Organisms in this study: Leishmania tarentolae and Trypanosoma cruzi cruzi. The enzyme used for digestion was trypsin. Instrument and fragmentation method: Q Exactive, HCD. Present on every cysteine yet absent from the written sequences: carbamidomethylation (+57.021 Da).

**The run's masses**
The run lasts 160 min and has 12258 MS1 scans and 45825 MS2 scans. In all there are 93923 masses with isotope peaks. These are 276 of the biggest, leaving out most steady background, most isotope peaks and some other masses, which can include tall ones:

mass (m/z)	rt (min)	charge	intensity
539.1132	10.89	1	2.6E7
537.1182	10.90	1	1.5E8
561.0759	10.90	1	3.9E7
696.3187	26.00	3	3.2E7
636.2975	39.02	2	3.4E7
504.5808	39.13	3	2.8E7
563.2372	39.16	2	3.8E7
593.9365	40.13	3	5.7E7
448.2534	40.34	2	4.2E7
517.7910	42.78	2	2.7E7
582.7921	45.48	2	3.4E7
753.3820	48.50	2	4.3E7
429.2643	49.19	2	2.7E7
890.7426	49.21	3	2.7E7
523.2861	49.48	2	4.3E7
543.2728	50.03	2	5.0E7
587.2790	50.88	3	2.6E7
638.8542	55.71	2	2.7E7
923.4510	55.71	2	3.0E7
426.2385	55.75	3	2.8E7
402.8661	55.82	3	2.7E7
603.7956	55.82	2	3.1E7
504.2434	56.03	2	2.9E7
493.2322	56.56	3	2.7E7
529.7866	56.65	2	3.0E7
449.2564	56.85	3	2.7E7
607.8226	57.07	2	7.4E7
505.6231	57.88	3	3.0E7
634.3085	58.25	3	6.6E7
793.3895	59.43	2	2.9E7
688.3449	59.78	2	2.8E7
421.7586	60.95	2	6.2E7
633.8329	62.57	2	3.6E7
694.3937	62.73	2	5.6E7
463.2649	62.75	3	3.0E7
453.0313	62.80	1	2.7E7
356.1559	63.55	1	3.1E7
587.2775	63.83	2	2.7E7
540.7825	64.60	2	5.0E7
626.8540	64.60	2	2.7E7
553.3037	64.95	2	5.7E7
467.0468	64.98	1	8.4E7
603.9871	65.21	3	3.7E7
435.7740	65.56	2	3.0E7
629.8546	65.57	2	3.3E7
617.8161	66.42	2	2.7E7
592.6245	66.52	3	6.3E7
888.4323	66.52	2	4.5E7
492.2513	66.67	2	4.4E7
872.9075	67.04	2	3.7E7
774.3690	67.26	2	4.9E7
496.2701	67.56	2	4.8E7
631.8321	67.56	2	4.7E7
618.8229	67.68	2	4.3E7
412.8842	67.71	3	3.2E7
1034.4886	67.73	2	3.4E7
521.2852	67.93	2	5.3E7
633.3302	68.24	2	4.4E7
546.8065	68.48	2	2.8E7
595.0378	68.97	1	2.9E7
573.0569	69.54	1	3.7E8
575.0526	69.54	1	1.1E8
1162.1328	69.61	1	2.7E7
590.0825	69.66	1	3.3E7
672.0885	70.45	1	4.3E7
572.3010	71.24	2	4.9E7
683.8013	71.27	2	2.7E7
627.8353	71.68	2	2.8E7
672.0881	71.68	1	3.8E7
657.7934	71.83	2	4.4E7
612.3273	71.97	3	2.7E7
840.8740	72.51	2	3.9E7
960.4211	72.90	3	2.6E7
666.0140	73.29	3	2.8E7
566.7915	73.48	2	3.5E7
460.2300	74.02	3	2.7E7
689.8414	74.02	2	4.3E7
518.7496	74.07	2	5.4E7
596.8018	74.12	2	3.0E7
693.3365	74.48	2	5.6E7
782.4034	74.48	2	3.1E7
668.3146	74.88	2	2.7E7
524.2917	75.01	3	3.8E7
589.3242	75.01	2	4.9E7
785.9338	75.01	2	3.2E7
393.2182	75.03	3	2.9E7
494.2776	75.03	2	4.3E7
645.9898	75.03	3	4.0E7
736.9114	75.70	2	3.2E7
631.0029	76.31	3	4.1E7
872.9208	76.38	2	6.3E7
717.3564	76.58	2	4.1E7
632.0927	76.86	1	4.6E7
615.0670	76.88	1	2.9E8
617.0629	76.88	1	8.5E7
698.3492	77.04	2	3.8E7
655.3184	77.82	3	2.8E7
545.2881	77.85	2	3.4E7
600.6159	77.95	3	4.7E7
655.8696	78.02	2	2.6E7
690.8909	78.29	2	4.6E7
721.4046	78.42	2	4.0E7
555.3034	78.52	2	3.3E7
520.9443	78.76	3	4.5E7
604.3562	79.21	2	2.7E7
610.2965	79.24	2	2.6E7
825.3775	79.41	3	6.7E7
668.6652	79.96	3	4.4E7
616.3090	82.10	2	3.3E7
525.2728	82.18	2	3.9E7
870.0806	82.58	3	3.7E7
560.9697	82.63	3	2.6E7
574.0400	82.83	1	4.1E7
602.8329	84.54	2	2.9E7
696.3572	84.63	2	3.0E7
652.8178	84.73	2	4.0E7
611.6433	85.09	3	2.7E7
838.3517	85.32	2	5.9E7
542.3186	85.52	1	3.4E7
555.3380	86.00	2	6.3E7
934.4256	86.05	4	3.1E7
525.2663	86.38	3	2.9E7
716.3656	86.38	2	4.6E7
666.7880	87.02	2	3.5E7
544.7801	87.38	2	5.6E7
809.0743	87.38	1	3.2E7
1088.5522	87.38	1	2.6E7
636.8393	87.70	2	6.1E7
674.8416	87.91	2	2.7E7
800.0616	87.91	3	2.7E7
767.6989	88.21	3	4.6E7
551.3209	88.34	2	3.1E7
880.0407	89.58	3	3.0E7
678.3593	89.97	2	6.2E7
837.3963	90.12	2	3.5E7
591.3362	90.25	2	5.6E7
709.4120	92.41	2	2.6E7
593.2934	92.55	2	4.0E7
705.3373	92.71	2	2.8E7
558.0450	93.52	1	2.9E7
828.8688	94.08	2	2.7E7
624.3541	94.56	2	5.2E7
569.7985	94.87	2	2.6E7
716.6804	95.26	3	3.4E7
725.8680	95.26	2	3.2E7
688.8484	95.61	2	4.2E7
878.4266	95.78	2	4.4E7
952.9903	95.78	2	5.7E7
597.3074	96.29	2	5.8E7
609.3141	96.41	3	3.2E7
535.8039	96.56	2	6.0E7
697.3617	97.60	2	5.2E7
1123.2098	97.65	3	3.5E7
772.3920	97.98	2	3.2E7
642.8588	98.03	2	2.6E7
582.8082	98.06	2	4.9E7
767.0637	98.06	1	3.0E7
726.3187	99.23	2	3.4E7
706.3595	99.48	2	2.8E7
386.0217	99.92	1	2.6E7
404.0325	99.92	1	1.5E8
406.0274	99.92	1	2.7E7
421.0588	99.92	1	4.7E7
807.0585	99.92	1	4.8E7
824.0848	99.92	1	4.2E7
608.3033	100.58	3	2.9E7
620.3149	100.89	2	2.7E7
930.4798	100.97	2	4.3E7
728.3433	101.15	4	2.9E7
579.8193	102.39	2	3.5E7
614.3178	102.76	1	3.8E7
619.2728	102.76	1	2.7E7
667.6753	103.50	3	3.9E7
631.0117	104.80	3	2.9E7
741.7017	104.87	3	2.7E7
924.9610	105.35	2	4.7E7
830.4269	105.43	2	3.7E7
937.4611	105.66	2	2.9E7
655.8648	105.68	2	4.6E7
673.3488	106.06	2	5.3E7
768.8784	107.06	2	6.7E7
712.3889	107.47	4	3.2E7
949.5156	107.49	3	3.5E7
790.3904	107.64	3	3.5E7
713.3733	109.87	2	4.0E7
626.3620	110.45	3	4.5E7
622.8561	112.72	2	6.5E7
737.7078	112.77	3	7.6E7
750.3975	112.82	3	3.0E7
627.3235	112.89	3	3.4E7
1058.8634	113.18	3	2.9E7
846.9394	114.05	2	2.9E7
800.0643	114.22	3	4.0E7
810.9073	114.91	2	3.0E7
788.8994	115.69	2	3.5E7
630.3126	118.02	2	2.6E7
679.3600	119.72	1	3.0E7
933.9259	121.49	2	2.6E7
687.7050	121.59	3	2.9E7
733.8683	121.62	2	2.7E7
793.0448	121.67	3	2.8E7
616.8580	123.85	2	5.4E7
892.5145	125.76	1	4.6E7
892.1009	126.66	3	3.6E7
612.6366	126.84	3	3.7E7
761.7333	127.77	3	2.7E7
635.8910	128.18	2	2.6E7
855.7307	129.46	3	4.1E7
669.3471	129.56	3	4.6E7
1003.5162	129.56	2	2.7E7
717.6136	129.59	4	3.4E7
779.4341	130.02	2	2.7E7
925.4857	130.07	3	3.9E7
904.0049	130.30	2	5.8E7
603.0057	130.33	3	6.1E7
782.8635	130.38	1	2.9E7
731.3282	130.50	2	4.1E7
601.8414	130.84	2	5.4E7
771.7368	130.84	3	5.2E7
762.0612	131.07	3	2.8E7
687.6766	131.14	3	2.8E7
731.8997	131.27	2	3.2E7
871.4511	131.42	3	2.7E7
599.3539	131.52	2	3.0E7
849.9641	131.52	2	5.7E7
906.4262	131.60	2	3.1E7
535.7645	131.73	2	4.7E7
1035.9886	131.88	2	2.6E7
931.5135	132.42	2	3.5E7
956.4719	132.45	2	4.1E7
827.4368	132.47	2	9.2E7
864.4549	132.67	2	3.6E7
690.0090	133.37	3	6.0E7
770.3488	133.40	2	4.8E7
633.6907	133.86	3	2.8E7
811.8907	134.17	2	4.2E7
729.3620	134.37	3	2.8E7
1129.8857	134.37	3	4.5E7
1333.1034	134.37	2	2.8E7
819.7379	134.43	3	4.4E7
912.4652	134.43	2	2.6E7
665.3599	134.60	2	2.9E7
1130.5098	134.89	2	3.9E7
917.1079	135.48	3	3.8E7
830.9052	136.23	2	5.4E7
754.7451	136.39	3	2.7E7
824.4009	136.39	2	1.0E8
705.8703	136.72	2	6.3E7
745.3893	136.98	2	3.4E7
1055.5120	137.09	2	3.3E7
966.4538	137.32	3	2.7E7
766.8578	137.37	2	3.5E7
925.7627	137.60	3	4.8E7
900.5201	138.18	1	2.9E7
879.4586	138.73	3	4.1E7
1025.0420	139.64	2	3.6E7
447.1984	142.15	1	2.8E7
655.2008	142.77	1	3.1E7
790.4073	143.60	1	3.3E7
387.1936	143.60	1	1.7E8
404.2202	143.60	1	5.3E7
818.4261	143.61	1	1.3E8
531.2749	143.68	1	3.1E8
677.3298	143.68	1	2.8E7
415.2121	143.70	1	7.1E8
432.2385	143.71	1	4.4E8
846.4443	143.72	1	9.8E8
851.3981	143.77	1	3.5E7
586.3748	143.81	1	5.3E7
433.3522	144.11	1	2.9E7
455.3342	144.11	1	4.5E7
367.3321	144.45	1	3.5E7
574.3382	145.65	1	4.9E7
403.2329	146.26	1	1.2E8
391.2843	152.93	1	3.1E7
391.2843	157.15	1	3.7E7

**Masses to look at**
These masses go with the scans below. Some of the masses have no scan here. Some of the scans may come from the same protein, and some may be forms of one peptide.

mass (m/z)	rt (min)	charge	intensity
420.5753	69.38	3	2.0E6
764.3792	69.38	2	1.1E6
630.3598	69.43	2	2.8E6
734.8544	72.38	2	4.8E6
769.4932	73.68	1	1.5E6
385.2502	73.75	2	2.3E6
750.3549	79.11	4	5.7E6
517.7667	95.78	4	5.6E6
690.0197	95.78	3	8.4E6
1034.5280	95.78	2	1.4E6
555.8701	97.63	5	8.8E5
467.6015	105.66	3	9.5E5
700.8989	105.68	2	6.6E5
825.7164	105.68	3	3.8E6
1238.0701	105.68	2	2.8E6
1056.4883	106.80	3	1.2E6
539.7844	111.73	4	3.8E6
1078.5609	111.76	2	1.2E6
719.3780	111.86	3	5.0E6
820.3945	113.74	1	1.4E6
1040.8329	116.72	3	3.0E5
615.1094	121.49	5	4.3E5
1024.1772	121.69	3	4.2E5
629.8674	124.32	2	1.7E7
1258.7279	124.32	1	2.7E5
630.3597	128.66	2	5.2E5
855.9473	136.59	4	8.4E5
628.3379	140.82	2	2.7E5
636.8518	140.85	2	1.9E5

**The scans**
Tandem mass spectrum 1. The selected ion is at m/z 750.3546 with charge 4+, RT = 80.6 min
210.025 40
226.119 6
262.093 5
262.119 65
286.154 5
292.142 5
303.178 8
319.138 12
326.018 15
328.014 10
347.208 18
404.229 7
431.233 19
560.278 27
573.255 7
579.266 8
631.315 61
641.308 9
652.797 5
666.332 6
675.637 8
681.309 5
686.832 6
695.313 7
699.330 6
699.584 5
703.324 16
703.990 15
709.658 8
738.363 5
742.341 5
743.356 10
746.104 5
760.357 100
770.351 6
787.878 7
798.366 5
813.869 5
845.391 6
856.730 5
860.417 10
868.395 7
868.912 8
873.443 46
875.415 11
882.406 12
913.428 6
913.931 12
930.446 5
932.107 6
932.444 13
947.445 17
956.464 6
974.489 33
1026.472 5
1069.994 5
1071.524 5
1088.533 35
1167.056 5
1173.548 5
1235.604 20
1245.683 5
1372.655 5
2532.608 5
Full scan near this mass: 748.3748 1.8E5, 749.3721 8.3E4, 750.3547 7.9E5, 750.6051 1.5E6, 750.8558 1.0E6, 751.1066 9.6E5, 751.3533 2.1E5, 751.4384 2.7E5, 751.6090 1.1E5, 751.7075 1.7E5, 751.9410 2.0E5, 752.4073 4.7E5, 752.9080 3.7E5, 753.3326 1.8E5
Peptide matches: {"GFGLGPHGHSPQHDTTHFNTLEAEQQR": "very high, 99%"}
From: Uncharacterized protein (LtaPh_1612200, A0A640KCQ4)
Peak assignments:
- 226.119: PQ internal
- 262.119: b3
- 286.154: y2-17
- 292.142: GPH internal
- 303.178: y2
- 431.233: y3
- 560.278: y4
- 631.315: y5
- 666.332: b7
- 675.637: b19^3
- 686.832: y11^2
- 699.330: y25^4
- 699.584: y25^4 M+1
- 742.341: y6-18
- 746.104: parent-17^4
- 760.357: y6
- 787.878: y13^2
- 813.869: b16^2
- 845.391: y14^2
- 856.730: b24^3
- 860.417: b9
- 873.443: y7
- 875.415: y23^3
- 882.406: b17^2
- 913.931: y15^2
- 932.107: y25^3
- 932.444: y25^3 M+1
- 947.445: b10
- 956.464: y8-18
- 974.489: y8
- 1026.472: y17^2
- 1069.994: y18^2
- 1071.524: y9-17
- 1088.533: y9
- 1167.056: y20^2
- 1235.604: y10
- 1372.655: y11

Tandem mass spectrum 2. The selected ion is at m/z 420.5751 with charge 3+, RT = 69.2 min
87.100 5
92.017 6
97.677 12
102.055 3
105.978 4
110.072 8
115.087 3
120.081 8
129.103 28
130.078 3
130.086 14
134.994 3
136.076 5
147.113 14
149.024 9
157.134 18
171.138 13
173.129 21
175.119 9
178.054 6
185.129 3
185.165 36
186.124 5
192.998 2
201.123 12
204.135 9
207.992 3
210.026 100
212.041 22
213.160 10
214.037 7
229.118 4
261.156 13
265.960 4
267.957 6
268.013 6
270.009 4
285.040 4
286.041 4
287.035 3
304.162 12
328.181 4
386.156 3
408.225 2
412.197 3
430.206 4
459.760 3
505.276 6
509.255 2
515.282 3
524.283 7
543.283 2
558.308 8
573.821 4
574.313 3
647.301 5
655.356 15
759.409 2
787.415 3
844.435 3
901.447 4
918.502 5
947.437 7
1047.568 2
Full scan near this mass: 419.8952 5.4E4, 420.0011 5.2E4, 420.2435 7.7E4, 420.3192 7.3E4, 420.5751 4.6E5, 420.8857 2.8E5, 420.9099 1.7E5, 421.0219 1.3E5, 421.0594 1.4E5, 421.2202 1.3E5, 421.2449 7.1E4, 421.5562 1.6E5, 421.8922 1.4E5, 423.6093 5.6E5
Peptide matches: {"IVEGSRLPFGGK": "very high, 99%"}
From: Uncharacterized protein (LtaPh_1612200, A0A640KCQ4)
Peak assignments:
- 102.055: E immonium
- 120.081: F immonium
- 129.103: y1-18
- 130.086: y1-17
- 147.113: y1
- 185.165: a2
- 186.124: y2-18
- 204.135: y2
- 213.160: b2
- 261.156: y3
- 408.225: y4
- 430.206: EGSR internal
- 459.760: y9^2
- 505.276: y5
- 515.282: y10-18^2
- 524.283: y10^2
- 573.821: y11^2
- 1047.568: y10

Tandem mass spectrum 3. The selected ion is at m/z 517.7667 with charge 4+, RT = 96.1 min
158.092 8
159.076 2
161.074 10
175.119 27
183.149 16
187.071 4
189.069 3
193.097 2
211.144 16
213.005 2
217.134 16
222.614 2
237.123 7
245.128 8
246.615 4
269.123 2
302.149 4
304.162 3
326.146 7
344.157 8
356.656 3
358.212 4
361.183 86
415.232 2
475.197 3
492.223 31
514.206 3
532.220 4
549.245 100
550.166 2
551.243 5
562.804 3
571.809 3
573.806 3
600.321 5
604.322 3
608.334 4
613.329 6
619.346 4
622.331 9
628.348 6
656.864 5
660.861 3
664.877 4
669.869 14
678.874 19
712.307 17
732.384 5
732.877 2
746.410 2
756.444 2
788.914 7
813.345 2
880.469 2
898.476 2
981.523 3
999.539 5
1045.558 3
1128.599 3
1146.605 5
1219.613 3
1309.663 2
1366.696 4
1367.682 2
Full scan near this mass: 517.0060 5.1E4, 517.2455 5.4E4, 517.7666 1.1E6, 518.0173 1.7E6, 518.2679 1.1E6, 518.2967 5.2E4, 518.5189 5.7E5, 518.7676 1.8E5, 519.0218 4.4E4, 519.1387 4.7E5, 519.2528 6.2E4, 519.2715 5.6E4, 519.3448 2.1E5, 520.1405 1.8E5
Peptide matches: {"LPFGGKRPPFGTTYGMGER": "very high, 99%"}
From: Uncharacterized protein (LtaPh_1612200, A0A640KCQ4)
Peak assignments:
- 158.092: y1-17
- 159.076: GT internal
- 161.074: GM-28 internal
- 175.119: y1
- 183.149: a2
- 187.071: GE internal
- 189.069: GM internal
- 211.144: b2
- 217.134: PF-28 internal
- 245.128: PF internal
- 246.615: y4^2
- 302.149: PFG internal
- 304.162: y2
- 344.157: y3-17
- 356.656: y6^2
- 358.212: b3
- 361.183: y3
- 415.232: b4
- 475.197: y4-17
- 492.223: y4
- 532.220: y5-17
- 549.245: y5
- 619.346: b12-18^2
- 628.348: b12^2
- 669.869: b13-18^2
- 678.874: b13^2
- 712.307: y6
- 756.444: b7
- 788.914: b15^2

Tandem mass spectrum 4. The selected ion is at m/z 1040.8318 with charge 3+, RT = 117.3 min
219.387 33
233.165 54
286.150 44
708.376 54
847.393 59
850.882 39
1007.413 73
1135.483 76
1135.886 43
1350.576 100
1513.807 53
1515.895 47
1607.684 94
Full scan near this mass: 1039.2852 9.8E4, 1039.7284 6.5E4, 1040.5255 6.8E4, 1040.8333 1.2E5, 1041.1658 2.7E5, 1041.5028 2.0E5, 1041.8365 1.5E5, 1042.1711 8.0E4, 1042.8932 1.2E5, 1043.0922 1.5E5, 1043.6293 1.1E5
Peptide matches: {"LFQEKLGNQDIQVWASQQCGESDANVR": "low, 60%", "something unlisted": "low, 40%"}
From: Uncharacterized protein (LtaPh_1612200, A0A640KCQ4), if the peptide is right
Peak assignments:
- 233.165: a2
- 847.393: y8
- 1135.483: y10
- 1350.576: y12
- 1513.807: b13
- 1607.684: y14

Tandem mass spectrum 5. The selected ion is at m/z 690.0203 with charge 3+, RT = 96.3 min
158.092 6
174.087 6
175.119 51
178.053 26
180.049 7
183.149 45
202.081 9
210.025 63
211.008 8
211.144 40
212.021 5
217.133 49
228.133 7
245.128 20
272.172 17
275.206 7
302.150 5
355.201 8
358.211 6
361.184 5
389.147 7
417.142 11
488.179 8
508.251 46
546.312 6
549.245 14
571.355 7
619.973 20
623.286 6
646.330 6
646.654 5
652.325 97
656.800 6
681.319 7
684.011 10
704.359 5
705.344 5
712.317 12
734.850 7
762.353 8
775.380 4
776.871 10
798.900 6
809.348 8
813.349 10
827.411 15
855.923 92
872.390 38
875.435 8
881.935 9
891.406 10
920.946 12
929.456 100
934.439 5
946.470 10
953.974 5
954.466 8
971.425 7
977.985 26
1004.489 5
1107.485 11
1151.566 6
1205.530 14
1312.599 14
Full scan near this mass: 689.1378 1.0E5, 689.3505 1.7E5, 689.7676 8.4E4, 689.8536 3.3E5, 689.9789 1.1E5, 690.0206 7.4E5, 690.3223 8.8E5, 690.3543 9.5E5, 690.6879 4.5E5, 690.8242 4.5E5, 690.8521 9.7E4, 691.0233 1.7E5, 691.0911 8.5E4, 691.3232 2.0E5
Same neutral mass as scan 3, at another charge and at about the same time. Shared peaks include scan 3's b2, b3, y1, y3 and y5.
Peptide matches: {"LPFGGKRPPFGTTYGMGER": "very high, 99%"}
From: Uncharacterized protein (LtaPh_1612200, A0A640KCQ4)
Peak assignments:
- 158.092: y1-17
- 175.119: y1
- 183.149: a2
- 211.144: b2
- 217.133: PF-28 internal
- 245.128: PF internal
- 302.150: PFG internal
- 358.211: b3
- 361.184: y3
- 549.245: y5
- 619.973: y17^3
- 652.325: y18^3
- 656.800: y12^2
- 684.011: parent-18^3
- 734.850: y13^2
- 798.900: y14^2
- 813.349: y7
- 827.411: y15^2
- 855.923: y16^2
- 920.946: y17-17^2
- 929.456: y17^2
- 971.425: y9
- 977.985: y18^2
- 1312.599: y12

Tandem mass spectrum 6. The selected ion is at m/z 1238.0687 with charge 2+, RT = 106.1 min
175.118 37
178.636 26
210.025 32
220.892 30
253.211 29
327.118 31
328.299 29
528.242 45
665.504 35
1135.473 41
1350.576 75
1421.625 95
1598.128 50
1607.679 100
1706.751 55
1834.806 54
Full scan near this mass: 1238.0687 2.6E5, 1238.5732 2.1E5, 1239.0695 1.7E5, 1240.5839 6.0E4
Peptide matches: {"LGNQDIQVWASQQCGESDANVR": "high, 90%"}
From: Uncharacterized protein (LtaPh_1612200, A0A640KCQ4)
Peak assignments:
- 175.118: y1
- 528.242: b5
- 1135.473: y10
- 1350.576: y12
- 1421.625: y13
- 1607.679: y14
- 1706.751: y15
- 1834.806: y16

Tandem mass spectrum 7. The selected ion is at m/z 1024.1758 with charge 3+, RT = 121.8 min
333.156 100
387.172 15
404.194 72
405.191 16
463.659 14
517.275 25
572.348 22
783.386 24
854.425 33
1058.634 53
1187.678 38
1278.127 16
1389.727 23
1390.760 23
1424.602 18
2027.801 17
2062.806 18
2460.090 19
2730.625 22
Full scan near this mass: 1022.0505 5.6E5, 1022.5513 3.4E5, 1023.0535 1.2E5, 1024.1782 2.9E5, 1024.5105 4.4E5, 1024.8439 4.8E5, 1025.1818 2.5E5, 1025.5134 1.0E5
Peptide matches: {"NAFALEHASQFHRGDSDEPYIIGLVQR": "high, 90%"}
From: Uncharacterized protein (LtaPh_1612200, A0A640KCQ4)
Peak assignments:
- 333.156: b3
- 387.172: b4-17
- 404.194: b4
- 517.275: b5
- 572.348: y5
- 783.386: b7
- 854.425: b8
- 1058.634: y9
- 1187.678: y10
- 1389.727: y12

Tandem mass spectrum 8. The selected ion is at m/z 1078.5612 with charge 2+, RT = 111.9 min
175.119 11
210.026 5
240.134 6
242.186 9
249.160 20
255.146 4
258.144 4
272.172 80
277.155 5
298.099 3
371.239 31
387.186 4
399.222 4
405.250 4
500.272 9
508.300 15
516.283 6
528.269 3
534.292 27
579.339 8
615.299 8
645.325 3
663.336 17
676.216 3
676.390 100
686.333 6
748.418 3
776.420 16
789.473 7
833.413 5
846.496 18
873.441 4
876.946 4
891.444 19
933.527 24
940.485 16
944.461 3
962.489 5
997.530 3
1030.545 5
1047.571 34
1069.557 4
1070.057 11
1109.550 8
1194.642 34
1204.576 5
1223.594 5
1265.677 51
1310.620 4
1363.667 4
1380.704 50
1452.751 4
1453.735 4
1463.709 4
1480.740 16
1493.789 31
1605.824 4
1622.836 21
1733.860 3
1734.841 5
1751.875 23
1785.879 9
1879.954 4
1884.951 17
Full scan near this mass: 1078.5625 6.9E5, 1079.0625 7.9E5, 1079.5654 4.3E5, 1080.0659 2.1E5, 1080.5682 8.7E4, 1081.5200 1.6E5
Peptide matches: {"YLKEELDAFNSGLPAHVPR": "very high, 99%"}
From: Uncharacterized protein (LtaPh_1612200, A0A640KCQ4)
Peak assignments:
- 175.119: y1
- 240.134: KE-18 internal
- 242.186: LK internal
- 249.160: a2
- 255.146: y2-17
- 258.144: KE internal
- 272.172: y2
- 277.155: b2
- 371.239: y3
- 387.186: KEE internal
- 405.250: b3
- 500.272: LKEE internal
- 508.300: y4
- 516.283: b4-18
- 534.292: b4
- 579.339: y5
- 645.325: b5-18
- 663.336: b5
- 676.390: y6
- 776.420: b6
- 789.473: y7
- 846.496: y8
- 873.441: b7-18
- 891.444: b7
- 933.527: y9
- 940.485: y17^2
- 962.489: b8
- 1030.545: y10-17
- 1047.571: y10
- 1069.557: parent-18^2
- 1070.057: parent-17^2
- 1109.550: b9
- 1194.642: y11
- 1223.594: b10
- 1265.677: y12
- 1310.620: b11
- 1363.667: y13-17
- 1380.704: y13
- 1463.709: b13-17
- 1480.740: b13
- 1493.789: y14
- 1622.836: y15
- 1733.860: y16-18
- 1734.841: y16-17
- 1751.875: y16
- 1785.879: b16
- 1879.954: y17
- 1884.951: b17

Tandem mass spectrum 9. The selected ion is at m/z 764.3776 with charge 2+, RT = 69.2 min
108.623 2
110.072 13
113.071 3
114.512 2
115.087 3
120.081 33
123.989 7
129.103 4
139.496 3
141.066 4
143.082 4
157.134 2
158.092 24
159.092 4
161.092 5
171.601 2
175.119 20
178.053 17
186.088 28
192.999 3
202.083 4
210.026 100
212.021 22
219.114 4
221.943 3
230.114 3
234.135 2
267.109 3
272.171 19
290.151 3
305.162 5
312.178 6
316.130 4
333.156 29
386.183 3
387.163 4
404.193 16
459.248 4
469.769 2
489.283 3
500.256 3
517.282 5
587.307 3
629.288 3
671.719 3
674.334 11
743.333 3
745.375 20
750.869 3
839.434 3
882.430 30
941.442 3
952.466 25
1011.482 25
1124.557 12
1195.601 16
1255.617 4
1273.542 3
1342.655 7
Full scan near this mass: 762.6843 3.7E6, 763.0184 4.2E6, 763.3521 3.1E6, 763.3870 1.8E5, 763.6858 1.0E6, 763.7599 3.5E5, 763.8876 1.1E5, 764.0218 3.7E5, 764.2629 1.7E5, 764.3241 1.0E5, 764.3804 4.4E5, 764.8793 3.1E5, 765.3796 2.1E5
Compared with scan 7, this peptide measures about 1542.76 Da lighter. The peaks in common include that scan's b3, b4 and b5.
Peptide matches: {"NAFALEHASQFHR": "very high, 99%"}
From: Uncharacterized protein (LtaPh_1612200, A0A640KCQ4)
Peak assignments:
- 110.072: H immonium
- 120.081: F immonium
- 158.092: a2
- 175.119: y1
- 186.088: b2
- 219.114: AF internal
- 267.109: EH internal
- 290.151: AFA internal
- 305.162: a3
- 312.178: y2
- 316.130: b3-17
- 333.156: b3
- 386.183: b4-18
- 387.163: b4-17
- 404.193: b4
- 459.248: y3
- 489.283: a5
- 500.256: b5-17
- 517.282: b5
- 587.307: y4
- 629.288: b6-17
- 674.334: y5
- 745.375: y6
- 882.430: y7
- 941.442: b9
- 1011.482: y8
- 1124.557: y9
- 1195.601: y10
- 1342.655: y11

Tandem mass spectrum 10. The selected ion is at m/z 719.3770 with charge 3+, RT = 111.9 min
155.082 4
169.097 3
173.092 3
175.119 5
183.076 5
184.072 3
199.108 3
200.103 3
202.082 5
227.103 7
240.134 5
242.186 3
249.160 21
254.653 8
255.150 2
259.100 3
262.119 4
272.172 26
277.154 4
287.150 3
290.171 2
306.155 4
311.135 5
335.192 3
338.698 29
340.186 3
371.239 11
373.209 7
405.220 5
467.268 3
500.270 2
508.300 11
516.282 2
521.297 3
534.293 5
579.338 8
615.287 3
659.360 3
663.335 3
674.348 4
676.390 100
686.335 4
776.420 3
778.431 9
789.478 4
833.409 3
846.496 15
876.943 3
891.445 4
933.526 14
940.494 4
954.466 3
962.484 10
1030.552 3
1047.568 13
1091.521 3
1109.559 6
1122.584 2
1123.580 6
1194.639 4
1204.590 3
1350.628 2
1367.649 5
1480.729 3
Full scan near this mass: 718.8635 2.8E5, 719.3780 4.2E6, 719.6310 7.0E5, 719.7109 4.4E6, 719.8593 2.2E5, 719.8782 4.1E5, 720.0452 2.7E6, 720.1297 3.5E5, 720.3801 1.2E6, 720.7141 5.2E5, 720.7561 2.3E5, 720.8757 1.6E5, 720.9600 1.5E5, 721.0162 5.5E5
Same neutral mass as scan 8, at another charge and at about the same time. Recurring here: that scan's y5, y6, y7, y8, y9, y10, y11 and y17^2.
Peptide matches: {"YLKEELDAFNSGLPAHVPR": "very high, 99%"}
From: Uncharacterized protein (LtaPh_1612200, A0A640KCQ4)
Peak assignments:
- 169.097: PA internal
- 175.119: y1
- 184.072: NS-18 internal
- 202.082: NS internal
- 242.186: LK internal
- 249.160: a2
- 254.653: y4^2
- 262.119: FN internal
- 272.172: y2
- 277.154: b2
- 290.171: y5^2
- 306.155: PAH internal
- 338.698: y6^2
- 371.239: y3
- 467.268: y9^2
- 500.270: LKEE internal
- 508.300: y4
- 516.282: b4-18
- 534.293: b4
- 579.338: y5
- 659.360: y6-17
- 663.335: b5
- 676.390: y6
- 776.420: b6
- 789.478: y7
- 846.496: y8
- 891.445: b7
- 933.526: y9
- 940.494: y17^2
- 962.484: b8
- 1030.552: y10-17
- 1047.568: y10
- 1109.559: b9
- 1194.639: y11
- 1350.628: b12-17
- 1367.649: b12
- 1480.729: b13

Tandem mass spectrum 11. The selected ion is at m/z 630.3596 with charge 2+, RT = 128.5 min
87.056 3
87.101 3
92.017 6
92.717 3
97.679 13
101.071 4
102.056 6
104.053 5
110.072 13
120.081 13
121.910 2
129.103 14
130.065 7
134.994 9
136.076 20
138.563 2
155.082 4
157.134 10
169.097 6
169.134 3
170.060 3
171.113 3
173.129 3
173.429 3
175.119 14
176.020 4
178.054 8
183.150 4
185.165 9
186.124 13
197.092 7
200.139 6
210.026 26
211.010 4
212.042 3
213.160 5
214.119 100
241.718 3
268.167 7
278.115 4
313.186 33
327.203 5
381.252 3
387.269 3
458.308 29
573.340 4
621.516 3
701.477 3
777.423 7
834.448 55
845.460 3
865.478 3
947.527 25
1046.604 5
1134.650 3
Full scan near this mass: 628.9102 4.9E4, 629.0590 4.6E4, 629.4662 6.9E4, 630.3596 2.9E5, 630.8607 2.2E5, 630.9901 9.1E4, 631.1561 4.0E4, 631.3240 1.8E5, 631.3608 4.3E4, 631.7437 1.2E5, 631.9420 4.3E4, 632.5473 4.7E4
Peptide matches: {"VNVLGFGN[Deamidated]ALVR": "very high, 99%"}
From: Uncharacterized protein (LtaPh_1612200, A0A640KCQ4)
Peak assignments:
- 87.056: N immonium
- 120.081: F immonium
- 171.113: LG internal
- 175.119: y1
- 185.165: VL-28 internal
- 186.124: a2
- 197.092: b2-17
- 213.160: VL internal
- 214.119: b2
- 313.186: b3
- 327.203: NVL internal
- 387.269: y3
- 458.308: y4
- 573.340: y5
- 777.423: y7
- 834.448: y8
- 947.527: y9
- 1046.604: y10

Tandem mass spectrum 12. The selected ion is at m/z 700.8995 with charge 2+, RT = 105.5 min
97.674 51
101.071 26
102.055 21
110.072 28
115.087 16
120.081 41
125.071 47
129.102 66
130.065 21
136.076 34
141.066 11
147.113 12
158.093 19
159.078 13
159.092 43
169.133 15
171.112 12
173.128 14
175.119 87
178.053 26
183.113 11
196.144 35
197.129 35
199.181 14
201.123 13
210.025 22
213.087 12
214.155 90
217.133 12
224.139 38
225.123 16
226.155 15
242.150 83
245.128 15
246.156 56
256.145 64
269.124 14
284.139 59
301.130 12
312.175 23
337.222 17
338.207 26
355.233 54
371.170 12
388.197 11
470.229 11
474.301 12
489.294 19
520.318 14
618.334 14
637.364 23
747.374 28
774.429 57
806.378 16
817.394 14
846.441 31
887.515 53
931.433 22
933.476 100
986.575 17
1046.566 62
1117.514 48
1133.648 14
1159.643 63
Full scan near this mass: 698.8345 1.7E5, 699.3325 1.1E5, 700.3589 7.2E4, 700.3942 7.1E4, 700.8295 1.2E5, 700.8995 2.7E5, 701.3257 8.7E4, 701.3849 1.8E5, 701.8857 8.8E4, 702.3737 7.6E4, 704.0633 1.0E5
Peptide matches: {"QLLLSVEEWRK": "very high, 99%"}
From: Uncharacterized protein (LtaPh_1612200, A0A640KCQ4)
Peak assignments:
- 101.071: a1
- 102.055: E immonium
- 129.102: y1-18
- 147.113: y1
- 159.092: W immonium
- 214.155: a2
- 224.139: b2-18
- 225.123: b2-17
- 242.150: b2
- 337.222: b3-18
- 338.207: b3-17
- 355.233: b3
- 489.294: y3
- 618.334: y4
- 747.374: y5
- 846.441: y6
- 933.476: y7
- 1046.566: y8
- 1159.643: y9
Further peaks fit a co-eluting peptide: NGPFVLHYSLVR/2 at m/z 701.39, with y1 175.119, b3 269.124, y4 474.301, y5 637.364, y6 774.429, y8 986.575, y9 1133.648

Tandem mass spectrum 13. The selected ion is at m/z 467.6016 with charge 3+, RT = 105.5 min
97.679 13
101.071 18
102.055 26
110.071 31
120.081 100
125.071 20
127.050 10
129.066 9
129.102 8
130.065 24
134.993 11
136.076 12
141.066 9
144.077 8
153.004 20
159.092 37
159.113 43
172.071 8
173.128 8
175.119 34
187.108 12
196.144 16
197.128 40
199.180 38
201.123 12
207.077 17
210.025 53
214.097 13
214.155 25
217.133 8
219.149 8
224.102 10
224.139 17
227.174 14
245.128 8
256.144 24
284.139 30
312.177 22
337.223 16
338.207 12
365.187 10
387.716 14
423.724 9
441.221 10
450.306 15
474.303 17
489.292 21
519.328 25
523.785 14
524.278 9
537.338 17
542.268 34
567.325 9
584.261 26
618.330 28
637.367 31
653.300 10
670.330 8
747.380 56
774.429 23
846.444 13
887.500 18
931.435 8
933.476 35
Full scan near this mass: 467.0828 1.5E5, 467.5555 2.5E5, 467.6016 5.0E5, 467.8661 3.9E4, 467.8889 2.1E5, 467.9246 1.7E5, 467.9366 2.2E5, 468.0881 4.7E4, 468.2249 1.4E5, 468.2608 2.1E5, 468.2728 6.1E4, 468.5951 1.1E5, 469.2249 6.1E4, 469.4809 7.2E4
Same neutral mass as scan 12, in a different charge state and at about the same time. Recurring here: scan 12's y3, y4, y5, y6 and y7.
Peptide matches: {"QLLLSVEEWRK": "very high, 99%"}
From: Uncharacterized protein (LtaPh_1612200, A0A640KCQ4)
Peak assignments:
- 101.071: a1
- 102.055: E immonium
- 129.102: y1-18
- 159.092: W immonium
- 214.155: a2
- 224.139: b2-18
- 337.223: b3-18
- 338.207: b3-17
- 365.187: y5-18^2
- 423.724: y6^2
- 450.306: b4-18
- 489.292: y3
- 523.785: y8^2
- 537.338: b5-18
- 618.330: y4
- 747.380: y5
- 846.444: y6
- 933.476: y7

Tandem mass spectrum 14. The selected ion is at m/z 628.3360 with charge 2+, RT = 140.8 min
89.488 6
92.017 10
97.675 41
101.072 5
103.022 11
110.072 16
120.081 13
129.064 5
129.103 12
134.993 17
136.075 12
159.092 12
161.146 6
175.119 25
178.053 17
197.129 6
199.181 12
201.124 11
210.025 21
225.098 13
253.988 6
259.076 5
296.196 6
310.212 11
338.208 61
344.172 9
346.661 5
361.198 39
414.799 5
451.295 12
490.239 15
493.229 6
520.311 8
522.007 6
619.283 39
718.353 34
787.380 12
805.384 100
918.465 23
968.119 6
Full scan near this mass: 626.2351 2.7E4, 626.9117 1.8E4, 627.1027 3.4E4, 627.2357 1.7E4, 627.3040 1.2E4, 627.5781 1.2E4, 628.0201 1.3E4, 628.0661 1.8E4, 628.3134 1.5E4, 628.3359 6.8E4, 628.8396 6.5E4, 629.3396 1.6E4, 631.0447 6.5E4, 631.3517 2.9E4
Peptide matches: {"[Gln->pyro-Glu]-QLLLSVEEWR": "very high, 99%"}
From: Uncharacterized protein (LtaPh_1612200, A0A640KCQ4)
Peak assignments:
- 101.072: Q immonium
- 159.092: W immonium
- 175.119: y1
- 197.129: a2
- 201.124: LS internal
- 310.212: a3
- 338.208: b3
- 344.172: y2-17
- 361.198: y2
- 451.295: b4
- 490.239: y3
- 520.311: b5-18
- 619.283: y4
- 718.353: y5
- 787.380: y6-18
- 805.384: y6
- 918.465: y7

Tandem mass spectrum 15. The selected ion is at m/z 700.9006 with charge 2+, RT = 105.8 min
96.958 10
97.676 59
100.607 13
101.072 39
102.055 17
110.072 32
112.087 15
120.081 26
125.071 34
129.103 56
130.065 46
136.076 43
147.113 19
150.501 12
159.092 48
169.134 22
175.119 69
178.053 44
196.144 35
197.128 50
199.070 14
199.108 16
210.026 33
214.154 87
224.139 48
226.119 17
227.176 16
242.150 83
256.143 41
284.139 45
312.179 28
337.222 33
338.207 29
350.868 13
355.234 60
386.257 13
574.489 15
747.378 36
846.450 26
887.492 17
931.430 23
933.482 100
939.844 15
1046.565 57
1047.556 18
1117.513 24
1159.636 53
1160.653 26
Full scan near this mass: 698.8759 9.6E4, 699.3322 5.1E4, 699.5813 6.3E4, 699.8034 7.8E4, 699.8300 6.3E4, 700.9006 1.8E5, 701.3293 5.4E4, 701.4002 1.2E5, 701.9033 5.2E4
Same precursor as scan 12 and at about the same time. Recurring here: that scan's b2, b3, y1, y5, y6, y7, y8 and y9.
Peptide matches: {"QLLLSVEEWRK": "very high, 99%"}
From: Uncharacterized protein (LtaPh_1612200, A0A640KCQ4)
Peak assignments:
- 101.072: a1
- 102.055: E immonium
- 112.087: R-17 immonium
- 129.103: y1-18
- 147.113: y1
- 159.092: W immonium
- 214.154: a2
- 224.139: b2-18
- 227.176: LL internal
- 242.150: b2
- 337.222: b3-18
- 338.207: b3-17
- 355.234: b3
- 747.378: y5
- 846.450: y6
- 933.482: y7
- 1046.565: y8
- 1159.636: y9

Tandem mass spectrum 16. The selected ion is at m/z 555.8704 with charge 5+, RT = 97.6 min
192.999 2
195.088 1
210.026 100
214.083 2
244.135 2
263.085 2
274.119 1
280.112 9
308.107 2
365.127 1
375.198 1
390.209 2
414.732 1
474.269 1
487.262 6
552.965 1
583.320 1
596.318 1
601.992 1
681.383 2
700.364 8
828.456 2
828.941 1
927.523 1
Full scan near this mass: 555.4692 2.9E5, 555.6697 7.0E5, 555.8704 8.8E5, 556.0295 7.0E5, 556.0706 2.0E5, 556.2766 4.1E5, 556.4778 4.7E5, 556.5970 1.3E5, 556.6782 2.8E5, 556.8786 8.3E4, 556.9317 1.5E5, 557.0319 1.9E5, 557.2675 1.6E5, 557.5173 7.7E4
Peptide matches: unknown

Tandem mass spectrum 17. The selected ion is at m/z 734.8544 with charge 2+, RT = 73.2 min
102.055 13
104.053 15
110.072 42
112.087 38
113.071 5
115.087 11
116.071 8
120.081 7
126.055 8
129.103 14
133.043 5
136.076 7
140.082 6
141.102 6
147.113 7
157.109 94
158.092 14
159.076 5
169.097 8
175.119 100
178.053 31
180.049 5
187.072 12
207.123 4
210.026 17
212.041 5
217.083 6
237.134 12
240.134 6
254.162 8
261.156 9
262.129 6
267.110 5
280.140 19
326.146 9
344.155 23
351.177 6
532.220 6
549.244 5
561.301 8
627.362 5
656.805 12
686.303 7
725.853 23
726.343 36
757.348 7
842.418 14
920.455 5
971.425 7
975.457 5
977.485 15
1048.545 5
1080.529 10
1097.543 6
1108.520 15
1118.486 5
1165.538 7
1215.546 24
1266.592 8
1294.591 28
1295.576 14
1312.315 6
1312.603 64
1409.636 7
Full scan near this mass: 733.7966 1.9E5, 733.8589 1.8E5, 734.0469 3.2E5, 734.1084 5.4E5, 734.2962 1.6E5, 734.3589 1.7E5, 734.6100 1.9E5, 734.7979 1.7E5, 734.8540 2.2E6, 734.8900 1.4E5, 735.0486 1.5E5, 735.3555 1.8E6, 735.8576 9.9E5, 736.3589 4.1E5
Against scan 5, this peptide measures about 599.34 Da lighter. The peaks in common include that scan's y1, y5, y9, y12 and y12^2.
Peptide matches: {"RPPFGTTYGMGER": "very high, 99%"}
From: Uncharacterized protein (LtaPh_1612200, A0A640KCQ4)
Peak assignments:
- 102.055: E immonium
- 104.053: M immonium
- 112.087: R-17 immonium
- 120.081: F immonium
- 136.076: Y immonium
- 157.109: y1-18
- 158.092: y1-17
- 159.076: GT internal
- 175.119: y1
- 187.072: GE internal
- 237.134: b2-17
- 254.162: b2
- 344.155: y3-17
- 532.220: y5-17
- 549.244: y5
- 656.805: y12^2
- 725.853: parent-18^2
- 726.343: parent-17^2
- 920.455: b8
- 971.425: y9
- 977.485: b9
- 1080.529: a10
- 1108.520: b10
- 1118.486: y10
- 1165.538: b11
- 1215.546: y11
- 1266.592: a12
- 1294.591: b12
- 1295.576: y12-17
- 1312.603: y12

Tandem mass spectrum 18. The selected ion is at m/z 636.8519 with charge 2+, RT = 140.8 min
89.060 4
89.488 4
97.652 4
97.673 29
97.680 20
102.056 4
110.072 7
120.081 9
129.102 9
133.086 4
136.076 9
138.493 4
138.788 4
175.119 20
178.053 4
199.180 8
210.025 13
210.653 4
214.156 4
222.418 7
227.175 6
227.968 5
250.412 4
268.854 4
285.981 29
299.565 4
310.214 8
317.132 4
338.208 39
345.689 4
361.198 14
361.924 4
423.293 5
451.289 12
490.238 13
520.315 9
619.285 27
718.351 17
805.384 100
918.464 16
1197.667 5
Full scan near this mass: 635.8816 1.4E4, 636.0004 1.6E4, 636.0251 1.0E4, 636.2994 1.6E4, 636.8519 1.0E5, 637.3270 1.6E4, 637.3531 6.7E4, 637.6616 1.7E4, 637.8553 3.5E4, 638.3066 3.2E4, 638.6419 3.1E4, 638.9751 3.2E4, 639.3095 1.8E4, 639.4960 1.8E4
Compared with scan 14, the neutral mass is about 17.03 Da heavier. Shared peaks include scan 14's y1, y2, y3, y4, y5, y6 and y7.
Peptide matches: {"QLLLSVEEWR": "very high, 99%"}
From: Uncharacterized protein (LtaPh_1612200, A0A640KCQ4)
Peak assignments:
- 102.056: E immonium
- 175.119: y1
- 199.180: LL-28 internal
- 214.156: a2
- 227.175: LL internal
- 338.208: b3-17
- 361.198: y2
- 451.289: b4-17
- 490.238: y3
- 619.285: y4
- 718.351: y5
- 805.384: y6
- 918.464: y7

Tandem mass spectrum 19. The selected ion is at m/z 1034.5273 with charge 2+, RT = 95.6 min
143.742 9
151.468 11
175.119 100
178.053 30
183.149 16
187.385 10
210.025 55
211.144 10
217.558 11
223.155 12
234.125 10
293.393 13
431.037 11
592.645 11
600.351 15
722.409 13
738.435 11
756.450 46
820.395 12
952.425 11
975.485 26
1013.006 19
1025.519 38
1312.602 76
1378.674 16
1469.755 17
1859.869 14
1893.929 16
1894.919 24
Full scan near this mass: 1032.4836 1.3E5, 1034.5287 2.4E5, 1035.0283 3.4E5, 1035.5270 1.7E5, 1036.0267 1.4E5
The same neutral mass as scan 5, at another charge. The peaks in common include that scan's b2, y1 and y12.
Peptide matches: {"LPFGGKRPPFGTTYGMGER": "low, 60%", "something unlisted": "low, 40%"}
From: Uncharacterized protein (LtaPh_1612200, A0A640KCQ4), if the peptide is right
Peak assignments:
- 175.119: y1
- 183.149: a2
- 211.144: b2
- 600.351: b6
- 738.435: b7-18
- 756.450: b7
- 1025.519: parent-18^2
- 1312.602: y12
- 1893.929: b18
- 1894.919: b18 M+1

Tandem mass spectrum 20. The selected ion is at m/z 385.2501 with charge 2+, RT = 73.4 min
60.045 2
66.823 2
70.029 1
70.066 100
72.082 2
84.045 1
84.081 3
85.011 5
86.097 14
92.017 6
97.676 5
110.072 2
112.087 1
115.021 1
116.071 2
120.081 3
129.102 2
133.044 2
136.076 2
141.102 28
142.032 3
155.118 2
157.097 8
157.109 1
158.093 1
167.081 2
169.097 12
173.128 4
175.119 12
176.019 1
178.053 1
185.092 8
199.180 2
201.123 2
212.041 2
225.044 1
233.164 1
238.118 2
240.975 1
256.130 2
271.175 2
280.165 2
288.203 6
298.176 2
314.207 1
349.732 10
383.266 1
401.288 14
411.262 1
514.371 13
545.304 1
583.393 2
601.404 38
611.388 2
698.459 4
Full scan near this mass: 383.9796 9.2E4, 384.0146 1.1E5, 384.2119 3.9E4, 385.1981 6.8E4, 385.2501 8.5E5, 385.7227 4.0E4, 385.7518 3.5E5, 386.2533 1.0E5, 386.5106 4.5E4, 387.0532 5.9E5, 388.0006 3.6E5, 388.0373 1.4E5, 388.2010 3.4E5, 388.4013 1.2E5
Peptide matches: {"APSLLLR": "very high, 99%"}
From: Uncharacterized protein (LtaPh_1612200, A0A640KCQ4)
Peak assignments:
- 60.045: S immonium
- 70.066: P immonium
- 86.097: L/I immonium
- 112.087: R-17 immonium
- 141.102: a2
- 157.097: PS-28 internal
- 157.109: y1-18
- 158.093: y1-17
- 167.081: PS-18 internal
- 169.097: b2
- 173.128: SL-28 internal
- 175.119: y1
- 185.092: PS internal
- 201.123: SL internal
- 238.118: b3-18
- 256.130: b3
- 271.175: y2-17
- 280.165: PSL-18 internal
- 288.203: y2
- 298.176: PSL internal
- 314.207: SLL internal
- 349.732: y6^2
- 401.288: y3
- 411.262: PSLL internal
- 514.371: y4
- 583.393: y5-18
- 601.404: y5
- 698.459: y6

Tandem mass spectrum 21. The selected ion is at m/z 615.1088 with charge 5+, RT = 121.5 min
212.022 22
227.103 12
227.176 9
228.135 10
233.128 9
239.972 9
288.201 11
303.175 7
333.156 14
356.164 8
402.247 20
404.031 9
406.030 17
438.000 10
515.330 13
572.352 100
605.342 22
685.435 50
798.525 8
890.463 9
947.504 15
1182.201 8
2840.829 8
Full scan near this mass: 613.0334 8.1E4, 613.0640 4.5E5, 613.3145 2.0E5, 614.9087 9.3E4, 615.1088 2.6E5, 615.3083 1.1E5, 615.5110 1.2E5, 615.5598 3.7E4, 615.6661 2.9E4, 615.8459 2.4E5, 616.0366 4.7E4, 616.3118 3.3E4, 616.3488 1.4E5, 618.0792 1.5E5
Peptide matches: {"NAFALEHASQFHRGDSDEPYIIGLVQR as its M+1 isotope": "high, 90%"}
From: Uncharacterized protein (LtaPh_1612200, A0A640KCQ4)
Peak assignments:
- 227.103: EP internal
- 227.176: II internal
- 228.135: VQ internal
- 303.175: y2
- 333.156: b3
- 402.247: y3
- 515.330: y4
- 572.352: y5
- 685.435: y6
- 798.525: y7

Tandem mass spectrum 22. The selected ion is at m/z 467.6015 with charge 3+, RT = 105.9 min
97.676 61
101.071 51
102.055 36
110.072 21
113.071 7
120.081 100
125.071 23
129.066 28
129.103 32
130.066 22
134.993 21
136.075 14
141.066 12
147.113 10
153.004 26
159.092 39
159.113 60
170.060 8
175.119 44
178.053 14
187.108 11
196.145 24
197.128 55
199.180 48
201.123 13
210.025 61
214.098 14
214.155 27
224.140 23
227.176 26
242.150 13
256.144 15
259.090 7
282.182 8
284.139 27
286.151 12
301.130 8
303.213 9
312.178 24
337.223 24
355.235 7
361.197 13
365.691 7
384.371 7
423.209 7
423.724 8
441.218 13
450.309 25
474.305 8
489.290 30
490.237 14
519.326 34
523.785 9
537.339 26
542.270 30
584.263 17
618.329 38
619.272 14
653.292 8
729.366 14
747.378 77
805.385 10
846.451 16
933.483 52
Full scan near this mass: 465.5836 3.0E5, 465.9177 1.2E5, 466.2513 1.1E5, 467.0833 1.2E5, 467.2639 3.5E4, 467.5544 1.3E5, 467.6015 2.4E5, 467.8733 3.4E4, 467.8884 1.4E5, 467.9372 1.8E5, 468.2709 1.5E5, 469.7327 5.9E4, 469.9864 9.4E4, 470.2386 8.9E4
Same precursor as scan 13 and at about the same time. The peaks in common include that scan's y3, y4, y5, y6, y6^2, y7 and y8^2.
Peptide matches: {"QLLLSVEEWRK": "very high, 99%"}
From: Uncharacterized protein (LtaPh_1612200, A0A640KCQ4)
Peak assignments:
- 101.071: a1
- 102.055: E immonium
- 129.103: y1-18
- 147.113: y1
- 159.092: W immonium
- 214.155: a2
- 224.140: b2-18
- 242.150: b2
- 303.213: y2
- 337.223: b3-18
- 355.235: b3
- 423.724: y6^2
- 450.309: b4-18
- 489.290: y3
- 523.785: y8^2
- 537.339: b5-18
- 618.329: y4
- 729.366: y5-18
- 747.378: y5
- 846.451: y6
- 933.483: y7

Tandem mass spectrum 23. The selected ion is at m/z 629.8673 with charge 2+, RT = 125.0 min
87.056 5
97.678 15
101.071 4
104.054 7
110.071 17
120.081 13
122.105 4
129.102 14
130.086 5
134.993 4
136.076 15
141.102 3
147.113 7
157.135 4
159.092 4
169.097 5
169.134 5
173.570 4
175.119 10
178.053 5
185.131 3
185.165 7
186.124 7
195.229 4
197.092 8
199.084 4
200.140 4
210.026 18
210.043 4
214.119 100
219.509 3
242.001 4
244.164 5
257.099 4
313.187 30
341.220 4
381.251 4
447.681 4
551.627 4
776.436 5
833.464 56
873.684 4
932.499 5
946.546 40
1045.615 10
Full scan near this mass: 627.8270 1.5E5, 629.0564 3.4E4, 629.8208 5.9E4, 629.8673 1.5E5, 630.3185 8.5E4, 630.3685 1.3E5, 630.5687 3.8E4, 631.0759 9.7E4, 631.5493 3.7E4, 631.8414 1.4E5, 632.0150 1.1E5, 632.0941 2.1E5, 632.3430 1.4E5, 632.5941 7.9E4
Relative to scan 11, this peptide measures about 0.98 Da lighter. Shared peaks include that scan's b2, b3 and y1. Moved by the same mass: scan 11's y7 to 776.436, y8 to 833.464, y9 to 946.546, y10 to 1045.615.
Peptide matches: {"VNVLGFGNALVR": "high, 90%"}
From: Uncharacterized protein (LtaPh_1612200, A0A640KCQ4)
Peak assignments:
- 87.056: N immonium
- 120.081: F immonium
- 175.119: y1
- 186.124: a2
- 197.092: b2-17
- 214.119: b2
- 313.187: b3
- 776.436: y7
- 833.464: y8
- 946.546: y9
- 1045.615: y10

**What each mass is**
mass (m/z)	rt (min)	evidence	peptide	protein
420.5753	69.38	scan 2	IVEGSRLPFGGK	Uncharacterized protein (A0A640KCQ4)
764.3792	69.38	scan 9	NAFALEHASQFHR	Uncharacterized protein (A0A640KCQ4)
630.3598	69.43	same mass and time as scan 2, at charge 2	IVEGSRLPFGGK	Uncharacterized protein (A0A640KCQ4)
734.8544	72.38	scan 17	RPPFGTTYGMGER	Uncharacterized protein (A0A640KCQ4)
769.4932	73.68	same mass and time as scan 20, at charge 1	APSLLLR	Uncharacterized protein (A0A640KCQ4)
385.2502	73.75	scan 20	APSLLLR	Uncharacterized protein (A0A640KCQ4)
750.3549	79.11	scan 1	GFGLGPHGHSPQHDTTHFNTLEAEQQR	Uncharacterized protein (A0A640KCQ4)
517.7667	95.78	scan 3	LPFGGKRPPFGTTYGMGER	Uncharacterized protein (A0A640KCQ4)
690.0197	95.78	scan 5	LPFGGKRPPFGTTYGMGER	Uncharacterized protein (A0A640KCQ4)
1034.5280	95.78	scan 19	LPFGGKRPPFGTTYGMGER (uncertain)	Uncharacterized protein (A0A640KCQ4), if the peptide is right
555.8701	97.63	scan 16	unlabelled	-
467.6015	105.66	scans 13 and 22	QLLLSVEEWRK	Uncharacterized protein (A0A640KCQ4)
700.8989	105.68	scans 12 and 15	QLLLSVEEWRK	Uncharacterized protein (A0A640KCQ4)
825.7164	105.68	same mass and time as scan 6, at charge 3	LGNQDIQVWASQQCGESDANVR	Uncharacterized protein (A0A640KCQ4)
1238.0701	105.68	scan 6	LGNQDIQVWASQQCGESDANVR	Uncharacterized protein (A0A640KCQ4)
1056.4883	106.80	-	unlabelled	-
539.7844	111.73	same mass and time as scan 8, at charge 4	YLKEELDAFNSGLPAHVPR	Uncharacterized protein (A0A640KCQ4)
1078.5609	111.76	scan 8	YLKEELDAFNSGLPAHVPR	Uncharacterized protein (A0A640KCQ4)
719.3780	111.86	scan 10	YLKEELDAFNSGLPAHVPR	Uncharacterized protein (A0A640KCQ4)
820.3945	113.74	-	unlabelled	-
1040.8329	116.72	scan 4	LFQEKLGNQDIQVWASQQCGESDANVR (uncertain)	Uncharacterized protein (A0A640KCQ4), if the peptide is right
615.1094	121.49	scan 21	NAFALEHASQFHRGDSDEPYIIGLVQR as its M+1 isotope	Uncharacterized protein (A0A640KCQ4)
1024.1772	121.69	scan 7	NAFALEHASQFHRGDSDEPYIIGLVQR	Uncharacterized protein (A0A640KCQ4)
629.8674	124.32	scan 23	VNVLGFGNALVR	Uncharacterized protein (A0A640KCQ4)
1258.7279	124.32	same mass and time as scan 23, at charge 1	VNVLGFGNALVR	Uncharacterized protein (A0A640KCQ4)
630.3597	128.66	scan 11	VNVLGFGN[Deamidated]ALVR	Uncharacterized protein (A0A640KCQ4)
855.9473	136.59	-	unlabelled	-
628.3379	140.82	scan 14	[Gln->pyro-Glu]-QLLLSVEEWR	Uncharacterized protein (A0A640KCQ4)
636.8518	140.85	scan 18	QLLLSVEEWR	Uncharacterized protein (A0A640KCQ4)

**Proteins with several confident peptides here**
- Scans 1, 2, 3, 5, 6, 7, 8, 9, 10, 11, 12, 13, 14, 15, 17, 18, 20, 21, 22 and 23: 12 peptides of Uncharacterized protein (LtaPh_1612200, A0A640KCQ4). These scans cover residues 994-1018, 1029-1067, 1073-1105, 1109-1115, 1121-1139 and 1168-1194 of its 1813 residues. Scans 4 and 19 may belong here too.